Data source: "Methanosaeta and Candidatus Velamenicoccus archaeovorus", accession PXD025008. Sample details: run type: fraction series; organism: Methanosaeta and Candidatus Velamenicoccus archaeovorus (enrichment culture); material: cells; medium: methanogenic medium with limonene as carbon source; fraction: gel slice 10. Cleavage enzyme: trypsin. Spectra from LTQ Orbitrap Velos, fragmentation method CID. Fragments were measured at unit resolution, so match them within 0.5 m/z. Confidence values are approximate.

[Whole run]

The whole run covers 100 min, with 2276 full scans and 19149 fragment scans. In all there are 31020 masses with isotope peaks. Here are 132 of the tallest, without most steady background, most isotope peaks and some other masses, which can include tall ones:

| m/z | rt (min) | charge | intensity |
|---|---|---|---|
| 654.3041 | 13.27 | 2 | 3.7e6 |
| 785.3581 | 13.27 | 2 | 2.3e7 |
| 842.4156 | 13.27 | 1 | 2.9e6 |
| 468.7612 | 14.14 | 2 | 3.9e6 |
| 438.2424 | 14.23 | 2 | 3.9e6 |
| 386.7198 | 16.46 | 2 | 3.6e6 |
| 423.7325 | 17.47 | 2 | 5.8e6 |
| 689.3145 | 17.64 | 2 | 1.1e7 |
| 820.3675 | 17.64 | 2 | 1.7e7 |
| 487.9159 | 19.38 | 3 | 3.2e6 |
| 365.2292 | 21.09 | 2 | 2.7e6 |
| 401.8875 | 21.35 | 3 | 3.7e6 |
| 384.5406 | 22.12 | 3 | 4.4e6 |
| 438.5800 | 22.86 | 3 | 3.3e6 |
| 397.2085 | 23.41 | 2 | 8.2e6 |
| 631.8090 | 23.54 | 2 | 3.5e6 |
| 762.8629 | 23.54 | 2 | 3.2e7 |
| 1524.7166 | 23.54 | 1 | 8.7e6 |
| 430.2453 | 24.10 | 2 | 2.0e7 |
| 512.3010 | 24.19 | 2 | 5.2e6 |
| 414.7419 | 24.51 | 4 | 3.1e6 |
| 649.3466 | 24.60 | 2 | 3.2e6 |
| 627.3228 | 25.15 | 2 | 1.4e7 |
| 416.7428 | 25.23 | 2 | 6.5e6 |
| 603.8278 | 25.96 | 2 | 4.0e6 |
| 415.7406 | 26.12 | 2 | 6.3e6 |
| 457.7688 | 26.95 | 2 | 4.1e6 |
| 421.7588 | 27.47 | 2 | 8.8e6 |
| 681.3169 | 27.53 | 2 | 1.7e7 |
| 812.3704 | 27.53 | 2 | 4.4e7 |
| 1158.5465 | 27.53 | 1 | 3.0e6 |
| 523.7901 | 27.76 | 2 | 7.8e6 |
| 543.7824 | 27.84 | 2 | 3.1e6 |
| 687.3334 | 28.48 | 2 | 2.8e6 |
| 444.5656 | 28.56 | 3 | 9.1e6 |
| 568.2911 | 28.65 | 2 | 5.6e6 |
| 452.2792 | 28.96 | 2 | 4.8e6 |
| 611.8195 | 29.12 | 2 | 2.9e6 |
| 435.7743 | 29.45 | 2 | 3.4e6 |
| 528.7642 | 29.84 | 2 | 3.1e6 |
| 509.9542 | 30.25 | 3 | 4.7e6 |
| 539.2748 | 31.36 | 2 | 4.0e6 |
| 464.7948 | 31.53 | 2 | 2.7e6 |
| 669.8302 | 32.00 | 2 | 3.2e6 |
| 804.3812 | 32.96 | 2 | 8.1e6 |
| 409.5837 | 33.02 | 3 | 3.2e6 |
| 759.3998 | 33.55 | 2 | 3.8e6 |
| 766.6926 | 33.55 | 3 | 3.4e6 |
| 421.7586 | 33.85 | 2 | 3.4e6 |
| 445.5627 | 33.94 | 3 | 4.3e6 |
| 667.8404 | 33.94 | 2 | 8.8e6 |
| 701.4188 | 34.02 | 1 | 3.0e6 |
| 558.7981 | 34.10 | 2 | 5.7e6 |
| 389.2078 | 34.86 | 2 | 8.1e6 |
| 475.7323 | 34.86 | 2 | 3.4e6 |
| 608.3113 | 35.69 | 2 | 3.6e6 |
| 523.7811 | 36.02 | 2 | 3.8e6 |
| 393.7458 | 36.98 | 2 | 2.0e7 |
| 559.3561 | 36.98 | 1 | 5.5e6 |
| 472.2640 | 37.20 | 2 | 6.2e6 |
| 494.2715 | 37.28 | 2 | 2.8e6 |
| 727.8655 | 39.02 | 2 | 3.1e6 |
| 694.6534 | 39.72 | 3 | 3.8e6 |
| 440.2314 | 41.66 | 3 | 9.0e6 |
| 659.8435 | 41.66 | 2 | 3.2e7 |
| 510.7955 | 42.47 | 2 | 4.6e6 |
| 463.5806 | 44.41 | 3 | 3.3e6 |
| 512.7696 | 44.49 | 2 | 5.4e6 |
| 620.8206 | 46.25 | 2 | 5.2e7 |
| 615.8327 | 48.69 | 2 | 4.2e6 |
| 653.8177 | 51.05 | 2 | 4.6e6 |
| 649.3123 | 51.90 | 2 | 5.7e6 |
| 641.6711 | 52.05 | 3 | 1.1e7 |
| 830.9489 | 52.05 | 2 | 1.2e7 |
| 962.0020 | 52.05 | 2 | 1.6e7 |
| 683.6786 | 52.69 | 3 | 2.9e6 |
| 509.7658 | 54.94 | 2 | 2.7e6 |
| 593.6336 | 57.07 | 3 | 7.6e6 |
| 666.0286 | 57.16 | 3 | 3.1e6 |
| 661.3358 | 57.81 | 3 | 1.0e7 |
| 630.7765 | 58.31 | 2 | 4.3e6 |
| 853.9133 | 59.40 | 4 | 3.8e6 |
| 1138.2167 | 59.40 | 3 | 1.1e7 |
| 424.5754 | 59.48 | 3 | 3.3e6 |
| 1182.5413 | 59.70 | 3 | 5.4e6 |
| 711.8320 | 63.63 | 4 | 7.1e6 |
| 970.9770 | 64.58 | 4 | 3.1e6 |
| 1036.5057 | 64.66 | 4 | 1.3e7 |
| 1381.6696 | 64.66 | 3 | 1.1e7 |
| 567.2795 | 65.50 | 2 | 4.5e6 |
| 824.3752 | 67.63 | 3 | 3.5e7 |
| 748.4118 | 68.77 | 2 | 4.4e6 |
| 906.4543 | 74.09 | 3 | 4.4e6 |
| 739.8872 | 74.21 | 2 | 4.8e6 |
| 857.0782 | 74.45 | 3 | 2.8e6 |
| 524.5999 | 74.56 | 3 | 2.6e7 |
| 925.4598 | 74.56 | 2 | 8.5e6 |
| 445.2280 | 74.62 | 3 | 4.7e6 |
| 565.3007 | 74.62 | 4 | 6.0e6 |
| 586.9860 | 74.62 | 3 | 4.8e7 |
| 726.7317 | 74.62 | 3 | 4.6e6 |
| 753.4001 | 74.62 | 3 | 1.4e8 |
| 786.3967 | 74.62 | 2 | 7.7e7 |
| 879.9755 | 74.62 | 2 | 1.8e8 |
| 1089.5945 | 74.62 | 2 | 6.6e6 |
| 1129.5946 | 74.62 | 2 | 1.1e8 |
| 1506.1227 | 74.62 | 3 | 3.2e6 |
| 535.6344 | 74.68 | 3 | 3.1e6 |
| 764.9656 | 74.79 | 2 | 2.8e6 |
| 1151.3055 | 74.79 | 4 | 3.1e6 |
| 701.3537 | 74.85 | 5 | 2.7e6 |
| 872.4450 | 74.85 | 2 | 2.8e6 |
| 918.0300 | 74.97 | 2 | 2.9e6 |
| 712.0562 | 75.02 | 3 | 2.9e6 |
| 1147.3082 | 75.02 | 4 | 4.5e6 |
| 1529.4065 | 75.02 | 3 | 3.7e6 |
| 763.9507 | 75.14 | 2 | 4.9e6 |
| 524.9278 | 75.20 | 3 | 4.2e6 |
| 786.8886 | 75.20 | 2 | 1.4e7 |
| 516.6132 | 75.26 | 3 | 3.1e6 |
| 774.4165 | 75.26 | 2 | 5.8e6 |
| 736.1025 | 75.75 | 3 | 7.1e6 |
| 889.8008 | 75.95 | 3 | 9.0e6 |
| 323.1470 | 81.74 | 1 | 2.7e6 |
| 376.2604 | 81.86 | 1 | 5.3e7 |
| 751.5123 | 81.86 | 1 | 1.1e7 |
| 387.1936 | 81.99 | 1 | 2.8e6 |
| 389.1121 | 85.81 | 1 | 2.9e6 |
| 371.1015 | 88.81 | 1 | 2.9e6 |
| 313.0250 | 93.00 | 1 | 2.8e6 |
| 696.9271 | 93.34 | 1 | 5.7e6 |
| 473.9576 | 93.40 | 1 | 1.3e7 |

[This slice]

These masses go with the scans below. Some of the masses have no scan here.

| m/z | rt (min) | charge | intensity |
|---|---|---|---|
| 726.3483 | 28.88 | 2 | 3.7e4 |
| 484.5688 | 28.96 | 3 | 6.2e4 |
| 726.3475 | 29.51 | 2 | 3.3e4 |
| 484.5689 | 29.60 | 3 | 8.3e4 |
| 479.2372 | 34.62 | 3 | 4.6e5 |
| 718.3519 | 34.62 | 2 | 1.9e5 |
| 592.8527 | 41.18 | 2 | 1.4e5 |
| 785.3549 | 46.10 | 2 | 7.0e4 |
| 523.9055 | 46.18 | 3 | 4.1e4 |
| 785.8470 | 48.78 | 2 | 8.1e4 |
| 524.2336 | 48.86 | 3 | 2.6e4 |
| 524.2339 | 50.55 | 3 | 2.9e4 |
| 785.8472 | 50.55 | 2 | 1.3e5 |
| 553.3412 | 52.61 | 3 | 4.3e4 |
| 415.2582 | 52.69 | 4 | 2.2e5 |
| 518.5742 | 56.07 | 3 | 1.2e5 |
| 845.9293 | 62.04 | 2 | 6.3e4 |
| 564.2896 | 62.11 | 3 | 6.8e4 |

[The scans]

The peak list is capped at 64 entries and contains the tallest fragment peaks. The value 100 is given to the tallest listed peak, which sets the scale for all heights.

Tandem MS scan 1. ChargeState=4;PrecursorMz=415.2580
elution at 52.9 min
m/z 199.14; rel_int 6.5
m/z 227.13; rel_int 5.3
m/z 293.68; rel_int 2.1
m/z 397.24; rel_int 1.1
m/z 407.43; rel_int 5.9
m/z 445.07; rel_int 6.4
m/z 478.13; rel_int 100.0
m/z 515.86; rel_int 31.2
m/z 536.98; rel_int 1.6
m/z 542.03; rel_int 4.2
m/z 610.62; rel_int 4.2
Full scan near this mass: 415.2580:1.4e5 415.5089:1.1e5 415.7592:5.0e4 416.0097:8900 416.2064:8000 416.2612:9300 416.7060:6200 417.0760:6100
Peptide: ILVIHGPNLDLLGKR (very high)
Identified fragments:
478.13: y13+++
515.86: y14+++
199.14: a2
445.07: y12+++
407.43: y11+++
227.13: b2
542.03: y10++
610.62: y11++
293.68: y5++

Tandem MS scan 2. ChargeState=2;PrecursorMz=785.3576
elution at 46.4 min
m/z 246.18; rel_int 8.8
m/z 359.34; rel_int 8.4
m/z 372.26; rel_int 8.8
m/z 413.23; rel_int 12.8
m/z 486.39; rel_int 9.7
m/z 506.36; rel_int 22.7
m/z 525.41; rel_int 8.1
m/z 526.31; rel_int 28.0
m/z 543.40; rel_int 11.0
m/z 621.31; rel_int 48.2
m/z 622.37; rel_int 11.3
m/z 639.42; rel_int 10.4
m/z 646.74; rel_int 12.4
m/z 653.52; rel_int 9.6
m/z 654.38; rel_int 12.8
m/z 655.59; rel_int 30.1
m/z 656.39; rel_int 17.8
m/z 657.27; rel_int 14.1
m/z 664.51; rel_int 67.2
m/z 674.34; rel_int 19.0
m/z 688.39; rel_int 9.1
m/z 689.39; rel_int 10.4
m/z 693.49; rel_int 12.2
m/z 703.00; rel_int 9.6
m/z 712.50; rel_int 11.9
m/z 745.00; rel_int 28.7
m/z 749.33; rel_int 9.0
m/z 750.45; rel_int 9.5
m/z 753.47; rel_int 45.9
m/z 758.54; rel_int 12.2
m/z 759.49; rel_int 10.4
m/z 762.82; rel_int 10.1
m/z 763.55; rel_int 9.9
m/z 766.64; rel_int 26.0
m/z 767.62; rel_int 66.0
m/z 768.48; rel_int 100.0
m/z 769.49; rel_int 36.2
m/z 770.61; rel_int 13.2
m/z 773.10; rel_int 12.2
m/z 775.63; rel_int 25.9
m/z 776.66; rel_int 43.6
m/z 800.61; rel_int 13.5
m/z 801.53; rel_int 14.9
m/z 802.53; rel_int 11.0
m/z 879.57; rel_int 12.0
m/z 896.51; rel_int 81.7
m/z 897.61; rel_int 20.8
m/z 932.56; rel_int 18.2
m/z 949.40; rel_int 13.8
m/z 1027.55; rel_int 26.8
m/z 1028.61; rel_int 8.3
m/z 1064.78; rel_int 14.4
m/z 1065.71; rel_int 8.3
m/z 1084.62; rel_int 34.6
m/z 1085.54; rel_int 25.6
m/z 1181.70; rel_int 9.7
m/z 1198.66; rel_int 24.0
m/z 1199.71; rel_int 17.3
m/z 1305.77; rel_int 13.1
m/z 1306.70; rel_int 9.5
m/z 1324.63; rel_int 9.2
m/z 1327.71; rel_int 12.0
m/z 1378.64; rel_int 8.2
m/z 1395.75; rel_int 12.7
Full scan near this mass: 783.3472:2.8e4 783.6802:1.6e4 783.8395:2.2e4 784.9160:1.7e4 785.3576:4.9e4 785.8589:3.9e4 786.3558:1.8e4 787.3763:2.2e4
Peptide: LEENGMQFDM[Oxidation]LAR (very high)
Identified fragments:
768.48: y6
896.51: y7
664.51: y11++
621.31: y5
776.66: parent-H2O++
769.49: y6 isotope
1084.62: y9
655.59: y11-H2O++
526.31: b5-NH3
1027.55: y8
1085.54: y9 isotope
1198.66: y10
506.36: y4
897.61: y7 isotope
674.34: b6
1199.71: y10 isotope
949.40: b8
1395.75: b12
1327.71: y11
622.37: y5 isotope
543.40: b5
486.39: b4
750.45: y6-H2O
1324.63: b11
246.18: y2
372.26: b3
359.34: y3
1028.61: y8 isotope
1378.64: b12-NH3

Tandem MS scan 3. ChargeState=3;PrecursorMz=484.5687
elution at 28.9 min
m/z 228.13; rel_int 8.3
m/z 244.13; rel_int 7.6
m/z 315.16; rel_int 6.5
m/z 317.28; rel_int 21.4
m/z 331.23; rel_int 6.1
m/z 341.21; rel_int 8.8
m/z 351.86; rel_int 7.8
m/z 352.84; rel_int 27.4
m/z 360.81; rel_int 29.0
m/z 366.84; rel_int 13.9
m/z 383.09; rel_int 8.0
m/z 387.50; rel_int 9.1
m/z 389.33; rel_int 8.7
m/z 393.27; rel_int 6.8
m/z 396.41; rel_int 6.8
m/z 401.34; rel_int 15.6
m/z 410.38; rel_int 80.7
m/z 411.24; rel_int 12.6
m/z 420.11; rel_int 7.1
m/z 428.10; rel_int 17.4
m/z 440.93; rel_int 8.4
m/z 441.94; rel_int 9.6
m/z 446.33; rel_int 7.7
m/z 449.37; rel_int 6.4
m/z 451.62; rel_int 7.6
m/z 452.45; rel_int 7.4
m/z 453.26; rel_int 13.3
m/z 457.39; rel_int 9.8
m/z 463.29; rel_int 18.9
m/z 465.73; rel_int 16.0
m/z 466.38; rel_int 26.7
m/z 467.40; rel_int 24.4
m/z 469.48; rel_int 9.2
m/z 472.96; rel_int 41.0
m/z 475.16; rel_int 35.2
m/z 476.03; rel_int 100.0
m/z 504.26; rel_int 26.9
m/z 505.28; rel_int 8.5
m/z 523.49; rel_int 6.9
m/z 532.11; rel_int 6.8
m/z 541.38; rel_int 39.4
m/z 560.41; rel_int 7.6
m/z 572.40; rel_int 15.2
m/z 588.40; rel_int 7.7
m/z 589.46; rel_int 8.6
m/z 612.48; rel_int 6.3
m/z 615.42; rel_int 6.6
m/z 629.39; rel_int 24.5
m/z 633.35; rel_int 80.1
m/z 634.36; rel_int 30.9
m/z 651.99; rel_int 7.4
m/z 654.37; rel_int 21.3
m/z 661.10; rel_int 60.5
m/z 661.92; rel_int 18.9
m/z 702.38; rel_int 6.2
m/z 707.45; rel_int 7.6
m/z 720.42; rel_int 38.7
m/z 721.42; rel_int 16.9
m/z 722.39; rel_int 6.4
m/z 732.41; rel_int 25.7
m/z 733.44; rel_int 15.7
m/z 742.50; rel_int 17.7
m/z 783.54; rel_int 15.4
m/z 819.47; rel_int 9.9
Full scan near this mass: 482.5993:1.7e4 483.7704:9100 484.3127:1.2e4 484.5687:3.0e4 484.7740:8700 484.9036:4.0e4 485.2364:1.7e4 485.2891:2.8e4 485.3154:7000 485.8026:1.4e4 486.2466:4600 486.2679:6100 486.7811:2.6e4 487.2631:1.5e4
Peptide: KDIEM[Oxidation]VSEDEKI (very high)
Identified fragments:
410.38: y7++ or b7++
633.35: y5 or b5
661.10: b11++
720.42: y6
475.16: b8++
360.81: y6++
504.26: y4
732.41: b6
317.28: b5++ or y5++
721.42: y6 isotope
465.73: b8-H2O++
733.44: b6 isotope
401.34: b7-H2O++ or y7-H2O++
366.84: b6++
819.47: y7 or b7
389.33: y3
505.28: y4 isotope
244.13: b2
651.99: b11-H2O++
702.38: y6-H2O

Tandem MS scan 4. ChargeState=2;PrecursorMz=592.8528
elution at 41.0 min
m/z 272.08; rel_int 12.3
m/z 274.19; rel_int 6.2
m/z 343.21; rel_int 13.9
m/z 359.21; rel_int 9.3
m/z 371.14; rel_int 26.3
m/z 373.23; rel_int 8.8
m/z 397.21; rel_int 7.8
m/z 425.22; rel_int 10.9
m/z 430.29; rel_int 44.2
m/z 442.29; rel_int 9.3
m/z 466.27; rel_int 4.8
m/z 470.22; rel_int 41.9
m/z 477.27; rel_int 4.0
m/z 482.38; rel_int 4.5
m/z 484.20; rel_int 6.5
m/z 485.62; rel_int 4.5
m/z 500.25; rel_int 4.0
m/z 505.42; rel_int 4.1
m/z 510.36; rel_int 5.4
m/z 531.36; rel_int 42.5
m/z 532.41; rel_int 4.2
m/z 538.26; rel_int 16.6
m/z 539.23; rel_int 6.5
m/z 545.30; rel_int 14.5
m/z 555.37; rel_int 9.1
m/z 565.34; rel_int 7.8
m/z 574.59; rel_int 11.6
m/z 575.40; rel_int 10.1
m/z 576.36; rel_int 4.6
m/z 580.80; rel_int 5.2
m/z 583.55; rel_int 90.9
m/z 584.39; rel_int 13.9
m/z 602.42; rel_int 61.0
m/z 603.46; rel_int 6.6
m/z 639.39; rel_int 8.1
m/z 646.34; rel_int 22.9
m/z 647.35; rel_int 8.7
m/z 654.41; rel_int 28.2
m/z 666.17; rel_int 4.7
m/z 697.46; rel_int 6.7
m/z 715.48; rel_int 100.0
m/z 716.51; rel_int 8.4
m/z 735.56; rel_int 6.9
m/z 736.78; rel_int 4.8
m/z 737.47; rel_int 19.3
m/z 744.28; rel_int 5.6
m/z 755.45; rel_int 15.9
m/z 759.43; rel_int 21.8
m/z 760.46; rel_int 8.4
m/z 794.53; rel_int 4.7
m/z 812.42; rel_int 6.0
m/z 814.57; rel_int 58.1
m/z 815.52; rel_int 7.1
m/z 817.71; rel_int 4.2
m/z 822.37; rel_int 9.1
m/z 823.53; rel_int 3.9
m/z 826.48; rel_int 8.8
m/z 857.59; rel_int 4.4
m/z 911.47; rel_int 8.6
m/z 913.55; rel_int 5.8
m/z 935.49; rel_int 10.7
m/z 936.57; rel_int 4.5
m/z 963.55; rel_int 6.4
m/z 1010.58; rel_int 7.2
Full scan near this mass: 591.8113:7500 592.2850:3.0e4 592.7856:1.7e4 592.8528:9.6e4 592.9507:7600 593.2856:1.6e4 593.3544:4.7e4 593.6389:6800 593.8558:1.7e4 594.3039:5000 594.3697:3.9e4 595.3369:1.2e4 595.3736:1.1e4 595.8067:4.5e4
Peptide: VGDVVLATGVVR (very high)
Identified fragments:
715.48: y7
602.42: y6
814.57: y8
430.29: y4
531.36: y5
470.22: b5
654.41: b7
371.14: b4
737.47: b8-H2O
755.45: b8
343.21: a4
272.08: b3
442.29: a5
555.37: a6
373.23: y3
911.47: b10
716.51: y7 isotope
565.34: b6-H2O
815.52: y8 isotope
697.46: y7-H2O
603.46: y6 isotope
274.19: y2
812.42: b9
913.55: y9
794.53: b9-H2O
532.41: y5 isotope

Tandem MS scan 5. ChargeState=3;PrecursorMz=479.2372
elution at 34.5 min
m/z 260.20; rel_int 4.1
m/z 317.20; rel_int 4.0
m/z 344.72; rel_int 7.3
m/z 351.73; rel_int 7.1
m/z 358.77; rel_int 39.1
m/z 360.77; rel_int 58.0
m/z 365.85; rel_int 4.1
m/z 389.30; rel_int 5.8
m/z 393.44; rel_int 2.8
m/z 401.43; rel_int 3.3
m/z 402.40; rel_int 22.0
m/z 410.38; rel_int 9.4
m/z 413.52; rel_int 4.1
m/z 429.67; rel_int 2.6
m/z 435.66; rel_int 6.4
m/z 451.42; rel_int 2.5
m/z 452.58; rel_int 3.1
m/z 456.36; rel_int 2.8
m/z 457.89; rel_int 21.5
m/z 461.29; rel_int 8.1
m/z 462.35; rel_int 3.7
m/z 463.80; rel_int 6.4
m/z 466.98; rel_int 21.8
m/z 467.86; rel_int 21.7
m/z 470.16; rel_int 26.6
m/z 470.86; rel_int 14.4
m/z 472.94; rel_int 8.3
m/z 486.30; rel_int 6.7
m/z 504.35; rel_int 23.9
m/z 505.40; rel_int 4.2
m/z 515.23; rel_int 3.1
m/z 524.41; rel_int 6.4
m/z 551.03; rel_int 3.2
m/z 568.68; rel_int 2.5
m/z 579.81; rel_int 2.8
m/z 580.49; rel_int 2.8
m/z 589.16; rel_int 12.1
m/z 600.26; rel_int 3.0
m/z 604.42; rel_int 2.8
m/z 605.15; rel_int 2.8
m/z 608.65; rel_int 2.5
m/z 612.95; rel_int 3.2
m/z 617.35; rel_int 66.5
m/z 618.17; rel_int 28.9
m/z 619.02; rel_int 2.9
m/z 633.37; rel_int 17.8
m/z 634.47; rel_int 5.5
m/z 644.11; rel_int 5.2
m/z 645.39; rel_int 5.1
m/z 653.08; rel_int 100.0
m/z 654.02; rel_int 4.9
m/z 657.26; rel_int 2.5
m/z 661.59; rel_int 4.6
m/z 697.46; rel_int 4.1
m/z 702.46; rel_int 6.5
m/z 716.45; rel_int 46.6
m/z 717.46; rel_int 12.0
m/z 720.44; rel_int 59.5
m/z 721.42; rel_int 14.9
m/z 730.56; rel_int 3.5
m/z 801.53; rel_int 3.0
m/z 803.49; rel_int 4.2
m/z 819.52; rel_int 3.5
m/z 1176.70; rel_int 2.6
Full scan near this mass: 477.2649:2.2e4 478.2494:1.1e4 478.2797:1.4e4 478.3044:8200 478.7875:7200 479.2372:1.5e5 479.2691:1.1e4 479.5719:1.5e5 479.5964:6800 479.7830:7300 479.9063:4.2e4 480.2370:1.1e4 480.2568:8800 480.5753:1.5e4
Compared with scan 3, this peptide measures about 15.99 Da lighter. Recurring here: that scan's y3, y4, y6 and y6++. Moved by the same mass, divided by the ion's charge: that scan's b6 to 716.45, b6++ to 358.77, b11++ to 653.08.
Peptide: KDIEMVSEDEKI (very high)
Identified fragments:
653.08: b11++
617.35: b5
720.44: y6
360.77: y6++
716.45: b6
358.77: b6++
618.17: b5 isotope
504.35: y4
402.40: b7++
466.98: b8++ or y8-H2O++
457.89: b8-H2O++
633.37: y5
721.42: y6 isotope
589.16: b10++
717.46: b6 isotope
410.38: y7++
524.41: b9++
389.30: y3
634.47: y5 isotope
803.49: b7
505.40: y4 isotope
260.20: y2
317.20: y5++
819.52: y7
1176.70: b10

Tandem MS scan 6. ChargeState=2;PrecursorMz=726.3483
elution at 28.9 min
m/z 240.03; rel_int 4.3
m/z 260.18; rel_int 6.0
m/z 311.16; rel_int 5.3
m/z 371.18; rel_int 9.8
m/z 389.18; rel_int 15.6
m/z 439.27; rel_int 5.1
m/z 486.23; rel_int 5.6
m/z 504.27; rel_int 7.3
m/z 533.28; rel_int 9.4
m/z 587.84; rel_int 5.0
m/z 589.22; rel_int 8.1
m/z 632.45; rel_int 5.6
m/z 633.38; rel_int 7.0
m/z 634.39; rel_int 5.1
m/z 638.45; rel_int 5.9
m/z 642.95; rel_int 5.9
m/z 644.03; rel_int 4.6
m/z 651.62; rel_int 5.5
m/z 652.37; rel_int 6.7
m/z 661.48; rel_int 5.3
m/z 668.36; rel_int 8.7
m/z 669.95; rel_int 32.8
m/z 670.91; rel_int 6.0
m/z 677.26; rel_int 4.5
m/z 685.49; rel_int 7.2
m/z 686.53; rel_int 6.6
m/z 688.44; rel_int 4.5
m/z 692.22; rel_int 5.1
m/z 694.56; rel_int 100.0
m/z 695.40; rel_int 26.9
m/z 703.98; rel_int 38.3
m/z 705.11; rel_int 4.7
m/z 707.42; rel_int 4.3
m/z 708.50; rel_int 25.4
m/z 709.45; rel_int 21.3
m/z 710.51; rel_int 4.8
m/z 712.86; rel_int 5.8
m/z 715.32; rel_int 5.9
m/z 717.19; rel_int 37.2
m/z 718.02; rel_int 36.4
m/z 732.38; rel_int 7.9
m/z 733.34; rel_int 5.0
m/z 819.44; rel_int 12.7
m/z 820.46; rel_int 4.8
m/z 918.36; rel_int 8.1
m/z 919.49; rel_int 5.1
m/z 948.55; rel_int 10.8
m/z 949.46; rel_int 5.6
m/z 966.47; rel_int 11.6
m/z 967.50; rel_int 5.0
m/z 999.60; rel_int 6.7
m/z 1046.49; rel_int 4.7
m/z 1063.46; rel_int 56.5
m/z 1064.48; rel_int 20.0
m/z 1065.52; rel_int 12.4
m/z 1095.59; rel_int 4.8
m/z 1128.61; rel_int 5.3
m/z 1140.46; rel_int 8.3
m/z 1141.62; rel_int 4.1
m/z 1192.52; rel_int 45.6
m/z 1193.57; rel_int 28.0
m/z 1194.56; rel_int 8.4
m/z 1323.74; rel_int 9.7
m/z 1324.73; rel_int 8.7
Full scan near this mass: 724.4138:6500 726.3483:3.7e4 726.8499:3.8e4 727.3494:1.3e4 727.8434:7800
Same neutral mass as scan 3, in a different charge state and at about the same time. Shared peaks include that scan's b6, y3 and y4.
Peptide: KDIEM[Oxidation]VSEDEKI (very high)
Identified fragments:
1063.46: b9
1192.52: b10
717.19: parent-H2O++
1193.57: b10 isotope
1064.48: b9 isotope
389.18: y3
819.44: y7 or b7
966.47: y8
948.55: b8
371.18: y3-H2O
1323.74: y11
1324.73: y11 isotope
732.38: b6
504.27: y4
260.18: y2
715.32: b6-NH3
967.50: y8 isotope
1095.59: y9
1046.49: b9-NH3

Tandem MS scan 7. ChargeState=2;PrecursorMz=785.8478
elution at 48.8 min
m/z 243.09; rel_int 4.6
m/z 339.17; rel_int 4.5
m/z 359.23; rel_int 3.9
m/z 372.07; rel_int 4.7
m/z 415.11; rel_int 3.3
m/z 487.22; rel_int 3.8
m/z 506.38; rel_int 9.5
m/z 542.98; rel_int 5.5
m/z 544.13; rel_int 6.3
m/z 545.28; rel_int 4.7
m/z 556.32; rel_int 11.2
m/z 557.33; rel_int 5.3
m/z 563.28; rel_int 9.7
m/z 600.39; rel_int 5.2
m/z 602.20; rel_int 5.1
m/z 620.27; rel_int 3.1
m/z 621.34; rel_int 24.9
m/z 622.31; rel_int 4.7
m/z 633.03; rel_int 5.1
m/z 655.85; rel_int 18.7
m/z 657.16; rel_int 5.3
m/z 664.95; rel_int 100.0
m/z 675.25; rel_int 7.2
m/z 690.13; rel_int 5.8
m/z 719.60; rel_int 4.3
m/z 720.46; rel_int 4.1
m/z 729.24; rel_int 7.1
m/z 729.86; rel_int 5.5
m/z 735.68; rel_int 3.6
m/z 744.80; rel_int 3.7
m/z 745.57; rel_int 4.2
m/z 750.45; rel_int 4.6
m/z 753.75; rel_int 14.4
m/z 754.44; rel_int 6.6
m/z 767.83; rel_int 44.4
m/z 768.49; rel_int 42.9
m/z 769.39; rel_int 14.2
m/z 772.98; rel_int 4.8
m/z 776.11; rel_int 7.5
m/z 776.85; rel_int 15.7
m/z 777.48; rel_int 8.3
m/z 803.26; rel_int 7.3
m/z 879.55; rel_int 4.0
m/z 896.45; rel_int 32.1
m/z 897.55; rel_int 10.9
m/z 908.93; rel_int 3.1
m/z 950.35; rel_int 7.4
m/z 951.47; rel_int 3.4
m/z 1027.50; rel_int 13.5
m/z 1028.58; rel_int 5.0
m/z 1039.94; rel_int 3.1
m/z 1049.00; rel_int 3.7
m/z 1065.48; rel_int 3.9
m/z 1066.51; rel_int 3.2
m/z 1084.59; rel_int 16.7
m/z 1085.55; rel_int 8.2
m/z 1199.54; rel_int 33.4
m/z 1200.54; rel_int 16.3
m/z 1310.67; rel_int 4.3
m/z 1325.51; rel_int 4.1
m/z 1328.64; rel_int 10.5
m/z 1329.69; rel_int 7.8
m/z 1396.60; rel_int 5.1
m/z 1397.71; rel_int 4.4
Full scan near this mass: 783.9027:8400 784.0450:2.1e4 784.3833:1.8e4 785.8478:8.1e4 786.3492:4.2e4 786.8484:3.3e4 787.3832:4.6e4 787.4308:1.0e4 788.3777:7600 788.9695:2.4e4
Against scan 2, this peptide measures about 0.98 Da heavier. Shared peaks include scan 2's y3, y4, y5, y6, y7, y8, y9 and y11++.
Peptide: LEEN[Deamidated]GMQFDM[Oxidation]LAR (very high)
Identified fragments:
664.95: y11++
768.49: y6
1199.54: y10
896.45: y7
621.34: y5
655.85: y11-H2O++
1084.59: y9
1200.54: y10 isotope
776.85: parent-H2O++
769.39: y6 isotope
1027.50: y8
897.55: y7 isotope
1328.64: y11
506.38: y4
1085.55: y9 isotope
1329.69: y11 isotope
950.35: b8
803.26: b7
675.25: b6
544.13: b5
542.98: y9++
600.39: y10++
1396.60: b12
1028.58: y8 isotope
372.07: b3
622.31: y5 isotope
243.09: b2
750.45: y6-H2O
1397.71: b12 isotope
1310.67: y11-H2O
1325.51: b11
1065.48: b9
359.23: y3
487.22: b4
951.47: b8 isotope

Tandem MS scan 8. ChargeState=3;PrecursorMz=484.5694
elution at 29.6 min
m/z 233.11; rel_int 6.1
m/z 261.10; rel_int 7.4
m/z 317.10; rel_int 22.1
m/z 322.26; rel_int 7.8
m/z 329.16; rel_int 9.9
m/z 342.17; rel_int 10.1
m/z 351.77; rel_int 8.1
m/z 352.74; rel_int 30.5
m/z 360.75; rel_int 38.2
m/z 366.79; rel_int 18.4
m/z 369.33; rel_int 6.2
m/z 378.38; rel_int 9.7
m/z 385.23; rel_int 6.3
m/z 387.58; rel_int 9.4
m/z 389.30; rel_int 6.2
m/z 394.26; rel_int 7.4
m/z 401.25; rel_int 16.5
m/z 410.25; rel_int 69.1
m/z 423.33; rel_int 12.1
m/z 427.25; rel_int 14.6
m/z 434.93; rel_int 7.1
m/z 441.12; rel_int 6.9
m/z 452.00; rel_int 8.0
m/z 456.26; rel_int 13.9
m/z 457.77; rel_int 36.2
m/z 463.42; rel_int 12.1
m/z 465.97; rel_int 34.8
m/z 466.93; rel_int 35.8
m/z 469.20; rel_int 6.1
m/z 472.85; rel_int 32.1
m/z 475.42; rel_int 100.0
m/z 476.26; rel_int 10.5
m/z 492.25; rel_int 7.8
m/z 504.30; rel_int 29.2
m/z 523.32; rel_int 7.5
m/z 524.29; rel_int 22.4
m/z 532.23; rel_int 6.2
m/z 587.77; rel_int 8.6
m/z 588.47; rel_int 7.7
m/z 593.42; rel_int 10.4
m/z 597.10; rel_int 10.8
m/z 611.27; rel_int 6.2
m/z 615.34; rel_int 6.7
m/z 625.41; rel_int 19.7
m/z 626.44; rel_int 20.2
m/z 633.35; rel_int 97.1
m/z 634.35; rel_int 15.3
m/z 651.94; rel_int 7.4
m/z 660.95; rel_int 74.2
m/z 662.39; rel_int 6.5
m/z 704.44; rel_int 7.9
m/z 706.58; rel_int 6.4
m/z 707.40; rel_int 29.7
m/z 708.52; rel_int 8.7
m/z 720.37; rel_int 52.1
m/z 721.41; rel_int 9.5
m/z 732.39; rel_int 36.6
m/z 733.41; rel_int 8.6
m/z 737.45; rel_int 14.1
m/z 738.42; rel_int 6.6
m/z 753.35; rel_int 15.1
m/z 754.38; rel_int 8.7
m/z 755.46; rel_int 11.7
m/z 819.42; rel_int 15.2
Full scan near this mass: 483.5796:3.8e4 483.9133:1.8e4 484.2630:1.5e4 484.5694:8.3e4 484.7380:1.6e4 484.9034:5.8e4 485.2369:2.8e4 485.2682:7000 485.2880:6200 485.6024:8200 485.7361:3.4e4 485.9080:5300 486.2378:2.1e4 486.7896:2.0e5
The same precursor as scan 3. Shared peaks include that scan's b6, b6++, b11++, y3, y4, y6 and y6++.
Peptide: KDIEM[Oxidation]VSEDEKI (very high)
Identified fragments:
633.35: y5 or b5
660.95: b11++
410.25: y7++ or b7++
720.37: y6
360.75: y6++
732.39: b6
465.97: b8-H2O++
504.30: y4
366.79: b6++
401.25: b7-H2O++ or y7-H2O++
819.42: y7 or b7
597.10: b10++
329.16: a3
721.41: y6 isotope
733.41: b6 isotope
587.77: b10-H2O++
523.32: b9-H2O++
662.39: y11++
389.30: y3
532.23: b9++
469.20: b4-NH3

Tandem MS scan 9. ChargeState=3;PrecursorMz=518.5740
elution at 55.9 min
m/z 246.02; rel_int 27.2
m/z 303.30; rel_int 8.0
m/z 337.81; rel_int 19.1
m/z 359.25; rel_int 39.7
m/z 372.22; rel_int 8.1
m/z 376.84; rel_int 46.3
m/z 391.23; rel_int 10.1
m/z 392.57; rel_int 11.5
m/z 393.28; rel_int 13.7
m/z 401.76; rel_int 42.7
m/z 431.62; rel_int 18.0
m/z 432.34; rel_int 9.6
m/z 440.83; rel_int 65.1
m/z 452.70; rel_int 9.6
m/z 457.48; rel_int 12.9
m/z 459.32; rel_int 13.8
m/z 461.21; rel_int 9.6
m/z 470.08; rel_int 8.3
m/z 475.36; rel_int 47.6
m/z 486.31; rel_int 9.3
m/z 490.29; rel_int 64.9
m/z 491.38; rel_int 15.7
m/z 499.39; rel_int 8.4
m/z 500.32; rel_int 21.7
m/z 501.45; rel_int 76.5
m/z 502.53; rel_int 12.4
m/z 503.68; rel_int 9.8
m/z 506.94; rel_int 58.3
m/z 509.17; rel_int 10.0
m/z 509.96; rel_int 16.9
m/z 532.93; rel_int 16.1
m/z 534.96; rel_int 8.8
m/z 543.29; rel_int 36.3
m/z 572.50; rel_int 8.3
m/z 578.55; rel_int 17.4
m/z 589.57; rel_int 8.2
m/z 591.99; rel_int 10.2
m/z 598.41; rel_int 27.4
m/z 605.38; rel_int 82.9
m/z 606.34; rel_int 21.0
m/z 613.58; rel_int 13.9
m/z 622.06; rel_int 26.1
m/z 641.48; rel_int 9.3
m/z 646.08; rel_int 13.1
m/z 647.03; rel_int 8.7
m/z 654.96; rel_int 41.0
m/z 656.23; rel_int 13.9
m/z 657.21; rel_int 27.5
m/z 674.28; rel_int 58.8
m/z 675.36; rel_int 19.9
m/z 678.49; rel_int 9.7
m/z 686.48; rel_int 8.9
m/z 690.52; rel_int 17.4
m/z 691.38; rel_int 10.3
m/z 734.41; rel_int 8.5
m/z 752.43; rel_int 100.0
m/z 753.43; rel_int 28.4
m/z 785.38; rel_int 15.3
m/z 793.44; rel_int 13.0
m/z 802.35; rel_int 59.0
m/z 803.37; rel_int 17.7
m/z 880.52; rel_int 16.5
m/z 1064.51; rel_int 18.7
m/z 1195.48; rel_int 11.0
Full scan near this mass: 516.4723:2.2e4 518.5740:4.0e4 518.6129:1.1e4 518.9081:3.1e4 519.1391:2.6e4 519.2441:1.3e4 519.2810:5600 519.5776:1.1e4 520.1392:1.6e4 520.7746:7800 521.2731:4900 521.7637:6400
Against scan 2, the neutral mass is about 16.00 Da lighter. Recurring here: that scan's b3, b4, b5, b6 and y3. Moved by the same mass: scan 2's y4 to 490.29, y5 to 605.38, y6 to 752.43, y7 to 880.52.
Peptide: LEENGMQFDMLAR (very high)
Identified fragments:
752.43: y6
605.38: y5
440.83: y7++
490.29: y4
802.35: b7
674.28: b6
475.36: b8++
376.84: y6++
401.76: b7++
654.96: b11++
359.25: y3
543.29: b5
753.43: y6 isotope
598.41: b10++
606.34: y5 isotope
675.36: b6 isotope
337.81: b6++
1064.51: b9
803.37: b7 isotope
690.52: b12++
880.52: y7
532.93: b9++
491.38: y4 isotope
656.23: y11++ or b6-H2O
1195.48: b10
591.99: y10++
486.31: b4
534.96: y9++
734.41: y6-H2O
372.22: b3
303.30: y5++

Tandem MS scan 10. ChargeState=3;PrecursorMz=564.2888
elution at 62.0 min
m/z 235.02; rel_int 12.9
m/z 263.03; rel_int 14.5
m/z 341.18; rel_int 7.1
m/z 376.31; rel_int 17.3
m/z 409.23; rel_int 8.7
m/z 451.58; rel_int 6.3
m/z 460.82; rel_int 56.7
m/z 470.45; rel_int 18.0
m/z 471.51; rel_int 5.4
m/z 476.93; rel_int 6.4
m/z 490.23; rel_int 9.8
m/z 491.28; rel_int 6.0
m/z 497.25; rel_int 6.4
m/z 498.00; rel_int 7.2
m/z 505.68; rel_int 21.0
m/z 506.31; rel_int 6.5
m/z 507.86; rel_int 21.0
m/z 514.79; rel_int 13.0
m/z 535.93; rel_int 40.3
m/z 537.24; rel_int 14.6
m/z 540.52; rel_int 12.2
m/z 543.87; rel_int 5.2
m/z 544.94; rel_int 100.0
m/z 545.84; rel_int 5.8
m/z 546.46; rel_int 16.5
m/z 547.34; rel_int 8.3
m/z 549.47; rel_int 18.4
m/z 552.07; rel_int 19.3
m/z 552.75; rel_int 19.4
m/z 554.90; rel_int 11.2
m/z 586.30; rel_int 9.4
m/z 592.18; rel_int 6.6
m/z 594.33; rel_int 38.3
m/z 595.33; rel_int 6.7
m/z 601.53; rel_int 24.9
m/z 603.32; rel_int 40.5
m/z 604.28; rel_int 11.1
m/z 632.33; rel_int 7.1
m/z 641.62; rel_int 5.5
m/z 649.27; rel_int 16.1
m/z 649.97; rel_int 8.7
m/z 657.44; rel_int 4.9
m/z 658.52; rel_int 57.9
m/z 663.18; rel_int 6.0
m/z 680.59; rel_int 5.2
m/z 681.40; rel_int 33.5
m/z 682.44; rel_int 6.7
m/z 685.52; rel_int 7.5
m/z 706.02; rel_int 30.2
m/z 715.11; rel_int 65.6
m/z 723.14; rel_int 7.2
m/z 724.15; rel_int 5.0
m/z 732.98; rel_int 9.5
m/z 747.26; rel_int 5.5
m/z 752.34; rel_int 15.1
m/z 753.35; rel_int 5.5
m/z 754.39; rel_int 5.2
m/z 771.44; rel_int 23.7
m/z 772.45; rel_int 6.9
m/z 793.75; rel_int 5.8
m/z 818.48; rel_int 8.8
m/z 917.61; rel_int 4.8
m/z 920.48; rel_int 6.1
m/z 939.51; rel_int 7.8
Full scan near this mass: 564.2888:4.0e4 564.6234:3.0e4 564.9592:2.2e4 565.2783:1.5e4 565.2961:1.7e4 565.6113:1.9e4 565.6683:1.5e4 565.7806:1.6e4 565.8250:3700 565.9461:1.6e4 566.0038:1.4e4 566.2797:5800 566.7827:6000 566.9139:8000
Peptide: DFLNLPAPAASGQSFR (very high)
Identified fragments:
544.94: y11++
715.11: y14++
658.52: y13++
460.82: y9++
603.32: b5
535.93: y11-H2O++
594.33: y5
681.40: y6
706.02: y14-H2O++
601.53: y12++
771.44: b7
505.68: b10++
549.47: b11++
470.45: b9++
376.31: b3
752.34: y7
537.24: y4
263.03: b2
540.52: b11-H2O++
604.28: b5 isotope
490.23: b4
586.30: b5-NH3
409.23: y3
939.51: b9
685.52: b14++
341.18: y6++
772.45: b7 isotope
595.33: y5 isotope
920.48: y9

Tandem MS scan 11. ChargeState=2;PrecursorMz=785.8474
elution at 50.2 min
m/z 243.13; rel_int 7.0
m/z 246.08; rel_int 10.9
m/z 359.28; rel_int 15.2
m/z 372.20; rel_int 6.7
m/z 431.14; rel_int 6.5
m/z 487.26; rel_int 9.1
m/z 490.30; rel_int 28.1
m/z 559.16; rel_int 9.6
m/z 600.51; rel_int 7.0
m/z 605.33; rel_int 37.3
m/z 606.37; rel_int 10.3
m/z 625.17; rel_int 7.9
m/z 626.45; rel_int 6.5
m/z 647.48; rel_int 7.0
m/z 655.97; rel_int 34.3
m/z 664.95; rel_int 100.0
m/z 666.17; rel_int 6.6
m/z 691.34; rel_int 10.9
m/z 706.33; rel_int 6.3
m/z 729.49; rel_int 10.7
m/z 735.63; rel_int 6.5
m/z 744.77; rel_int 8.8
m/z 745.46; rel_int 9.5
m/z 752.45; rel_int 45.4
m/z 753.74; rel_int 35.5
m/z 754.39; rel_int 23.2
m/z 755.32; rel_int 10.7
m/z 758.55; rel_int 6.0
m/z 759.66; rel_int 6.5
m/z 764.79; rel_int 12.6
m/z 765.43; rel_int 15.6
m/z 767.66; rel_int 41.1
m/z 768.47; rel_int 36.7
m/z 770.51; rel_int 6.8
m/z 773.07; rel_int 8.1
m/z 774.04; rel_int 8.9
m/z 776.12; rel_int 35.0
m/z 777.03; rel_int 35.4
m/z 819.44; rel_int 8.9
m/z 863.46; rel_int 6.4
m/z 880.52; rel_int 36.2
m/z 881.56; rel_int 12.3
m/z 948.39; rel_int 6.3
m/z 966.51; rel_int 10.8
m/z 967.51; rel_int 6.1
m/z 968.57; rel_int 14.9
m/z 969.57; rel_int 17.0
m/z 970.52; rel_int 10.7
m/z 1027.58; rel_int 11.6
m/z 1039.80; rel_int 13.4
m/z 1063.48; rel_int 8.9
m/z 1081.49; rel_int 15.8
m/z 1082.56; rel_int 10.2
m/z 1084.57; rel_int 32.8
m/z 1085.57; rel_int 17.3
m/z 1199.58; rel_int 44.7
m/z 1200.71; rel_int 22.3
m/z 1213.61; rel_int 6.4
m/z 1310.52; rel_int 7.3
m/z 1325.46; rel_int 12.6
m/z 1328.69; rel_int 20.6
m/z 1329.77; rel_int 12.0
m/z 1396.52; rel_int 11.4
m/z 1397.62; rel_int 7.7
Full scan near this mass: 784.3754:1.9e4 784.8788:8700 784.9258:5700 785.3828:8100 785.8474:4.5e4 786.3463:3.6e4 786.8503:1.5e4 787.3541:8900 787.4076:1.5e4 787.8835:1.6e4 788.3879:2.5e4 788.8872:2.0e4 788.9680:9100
Same precursor as scan 7. A modification may sit on another residue here, which would move the fragments between the two sites. Recurring here: scan 7's b12, y3, y8, y9, y10, y10++, y11 and y11++.
Peptide: LEEN[Deamidated]GM[Oxidation]QFDMLAR (very high)
Identified fragments:
664.95: y11++
752.45: y6
1199.58: y10
605.33: y5
880.52: y7
777.03: parent-H2O++
655.97: y11-H2O++
1084.57: y9
490.30: y4
1200.71: y10 isotope
1328.69: y11
1085.57: y9 isotope
1081.49: b9
359.28: y3
1325.46: b11
881.56: y7 isotope
1329.77: y11 isotope
1027.58: y8
1396.52: b12
246.08: y2
691.34: b6
966.51: b8
729.49: y12++
606.37: y5 isotope
1082.56: b9 isotope
487.26: b4
1063.48: b9-H2O
819.44: b7
1397.62: b12 isotope
1310.52: y11-H2O
600.51: y10++
243.13: b2
372.20: b3
863.46: y7-NH3
948.39: b8-H2O
967.51: b8 isotope

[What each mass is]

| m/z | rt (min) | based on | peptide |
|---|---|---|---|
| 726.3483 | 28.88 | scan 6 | KDIEM[Oxidation]VSEDEKI |
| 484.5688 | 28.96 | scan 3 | KDIEM[Oxidation]VSEDEKI |
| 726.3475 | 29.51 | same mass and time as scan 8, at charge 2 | KDIEM[Oxidation]VSEDEKI |
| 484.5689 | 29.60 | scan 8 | KDIEM[Oxidation]VSEDEKI |
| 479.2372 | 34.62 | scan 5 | KDIEMVSEDEKI |
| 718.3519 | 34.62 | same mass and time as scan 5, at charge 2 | KDIEMVSEDEKI |
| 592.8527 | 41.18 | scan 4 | VGDVVLATGVVR |
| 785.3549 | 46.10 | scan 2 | LEENGMQFDM[Oxidation]LAR |
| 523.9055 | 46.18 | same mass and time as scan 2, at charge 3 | LEENGMQFDM[Oxidation]LAR |
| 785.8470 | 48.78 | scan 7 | LEEN[Deamidated]GMQFDM[Oxidation]LAR |
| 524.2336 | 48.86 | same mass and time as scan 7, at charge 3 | LEEN[Deamidated]GMQFDM[Oxidation]LAR |
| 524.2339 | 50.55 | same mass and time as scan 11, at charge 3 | LEEN[Deamidated]GM[Oxidation]QFDMLAR |
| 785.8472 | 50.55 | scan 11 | LEEN[Deamidated]GM[Oxidation]QFDMLAR |
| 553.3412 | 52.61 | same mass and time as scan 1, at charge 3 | ILVIHGPNLDLLGKR |
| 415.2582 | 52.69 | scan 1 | ILVIHGPNLDLLGKR |
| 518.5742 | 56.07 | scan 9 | LEENGMQFDMLAR |
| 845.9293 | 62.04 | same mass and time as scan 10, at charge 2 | DFLNLPAPAASGQSFR |
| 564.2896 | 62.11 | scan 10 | DFLNLPAPAASGQSFR |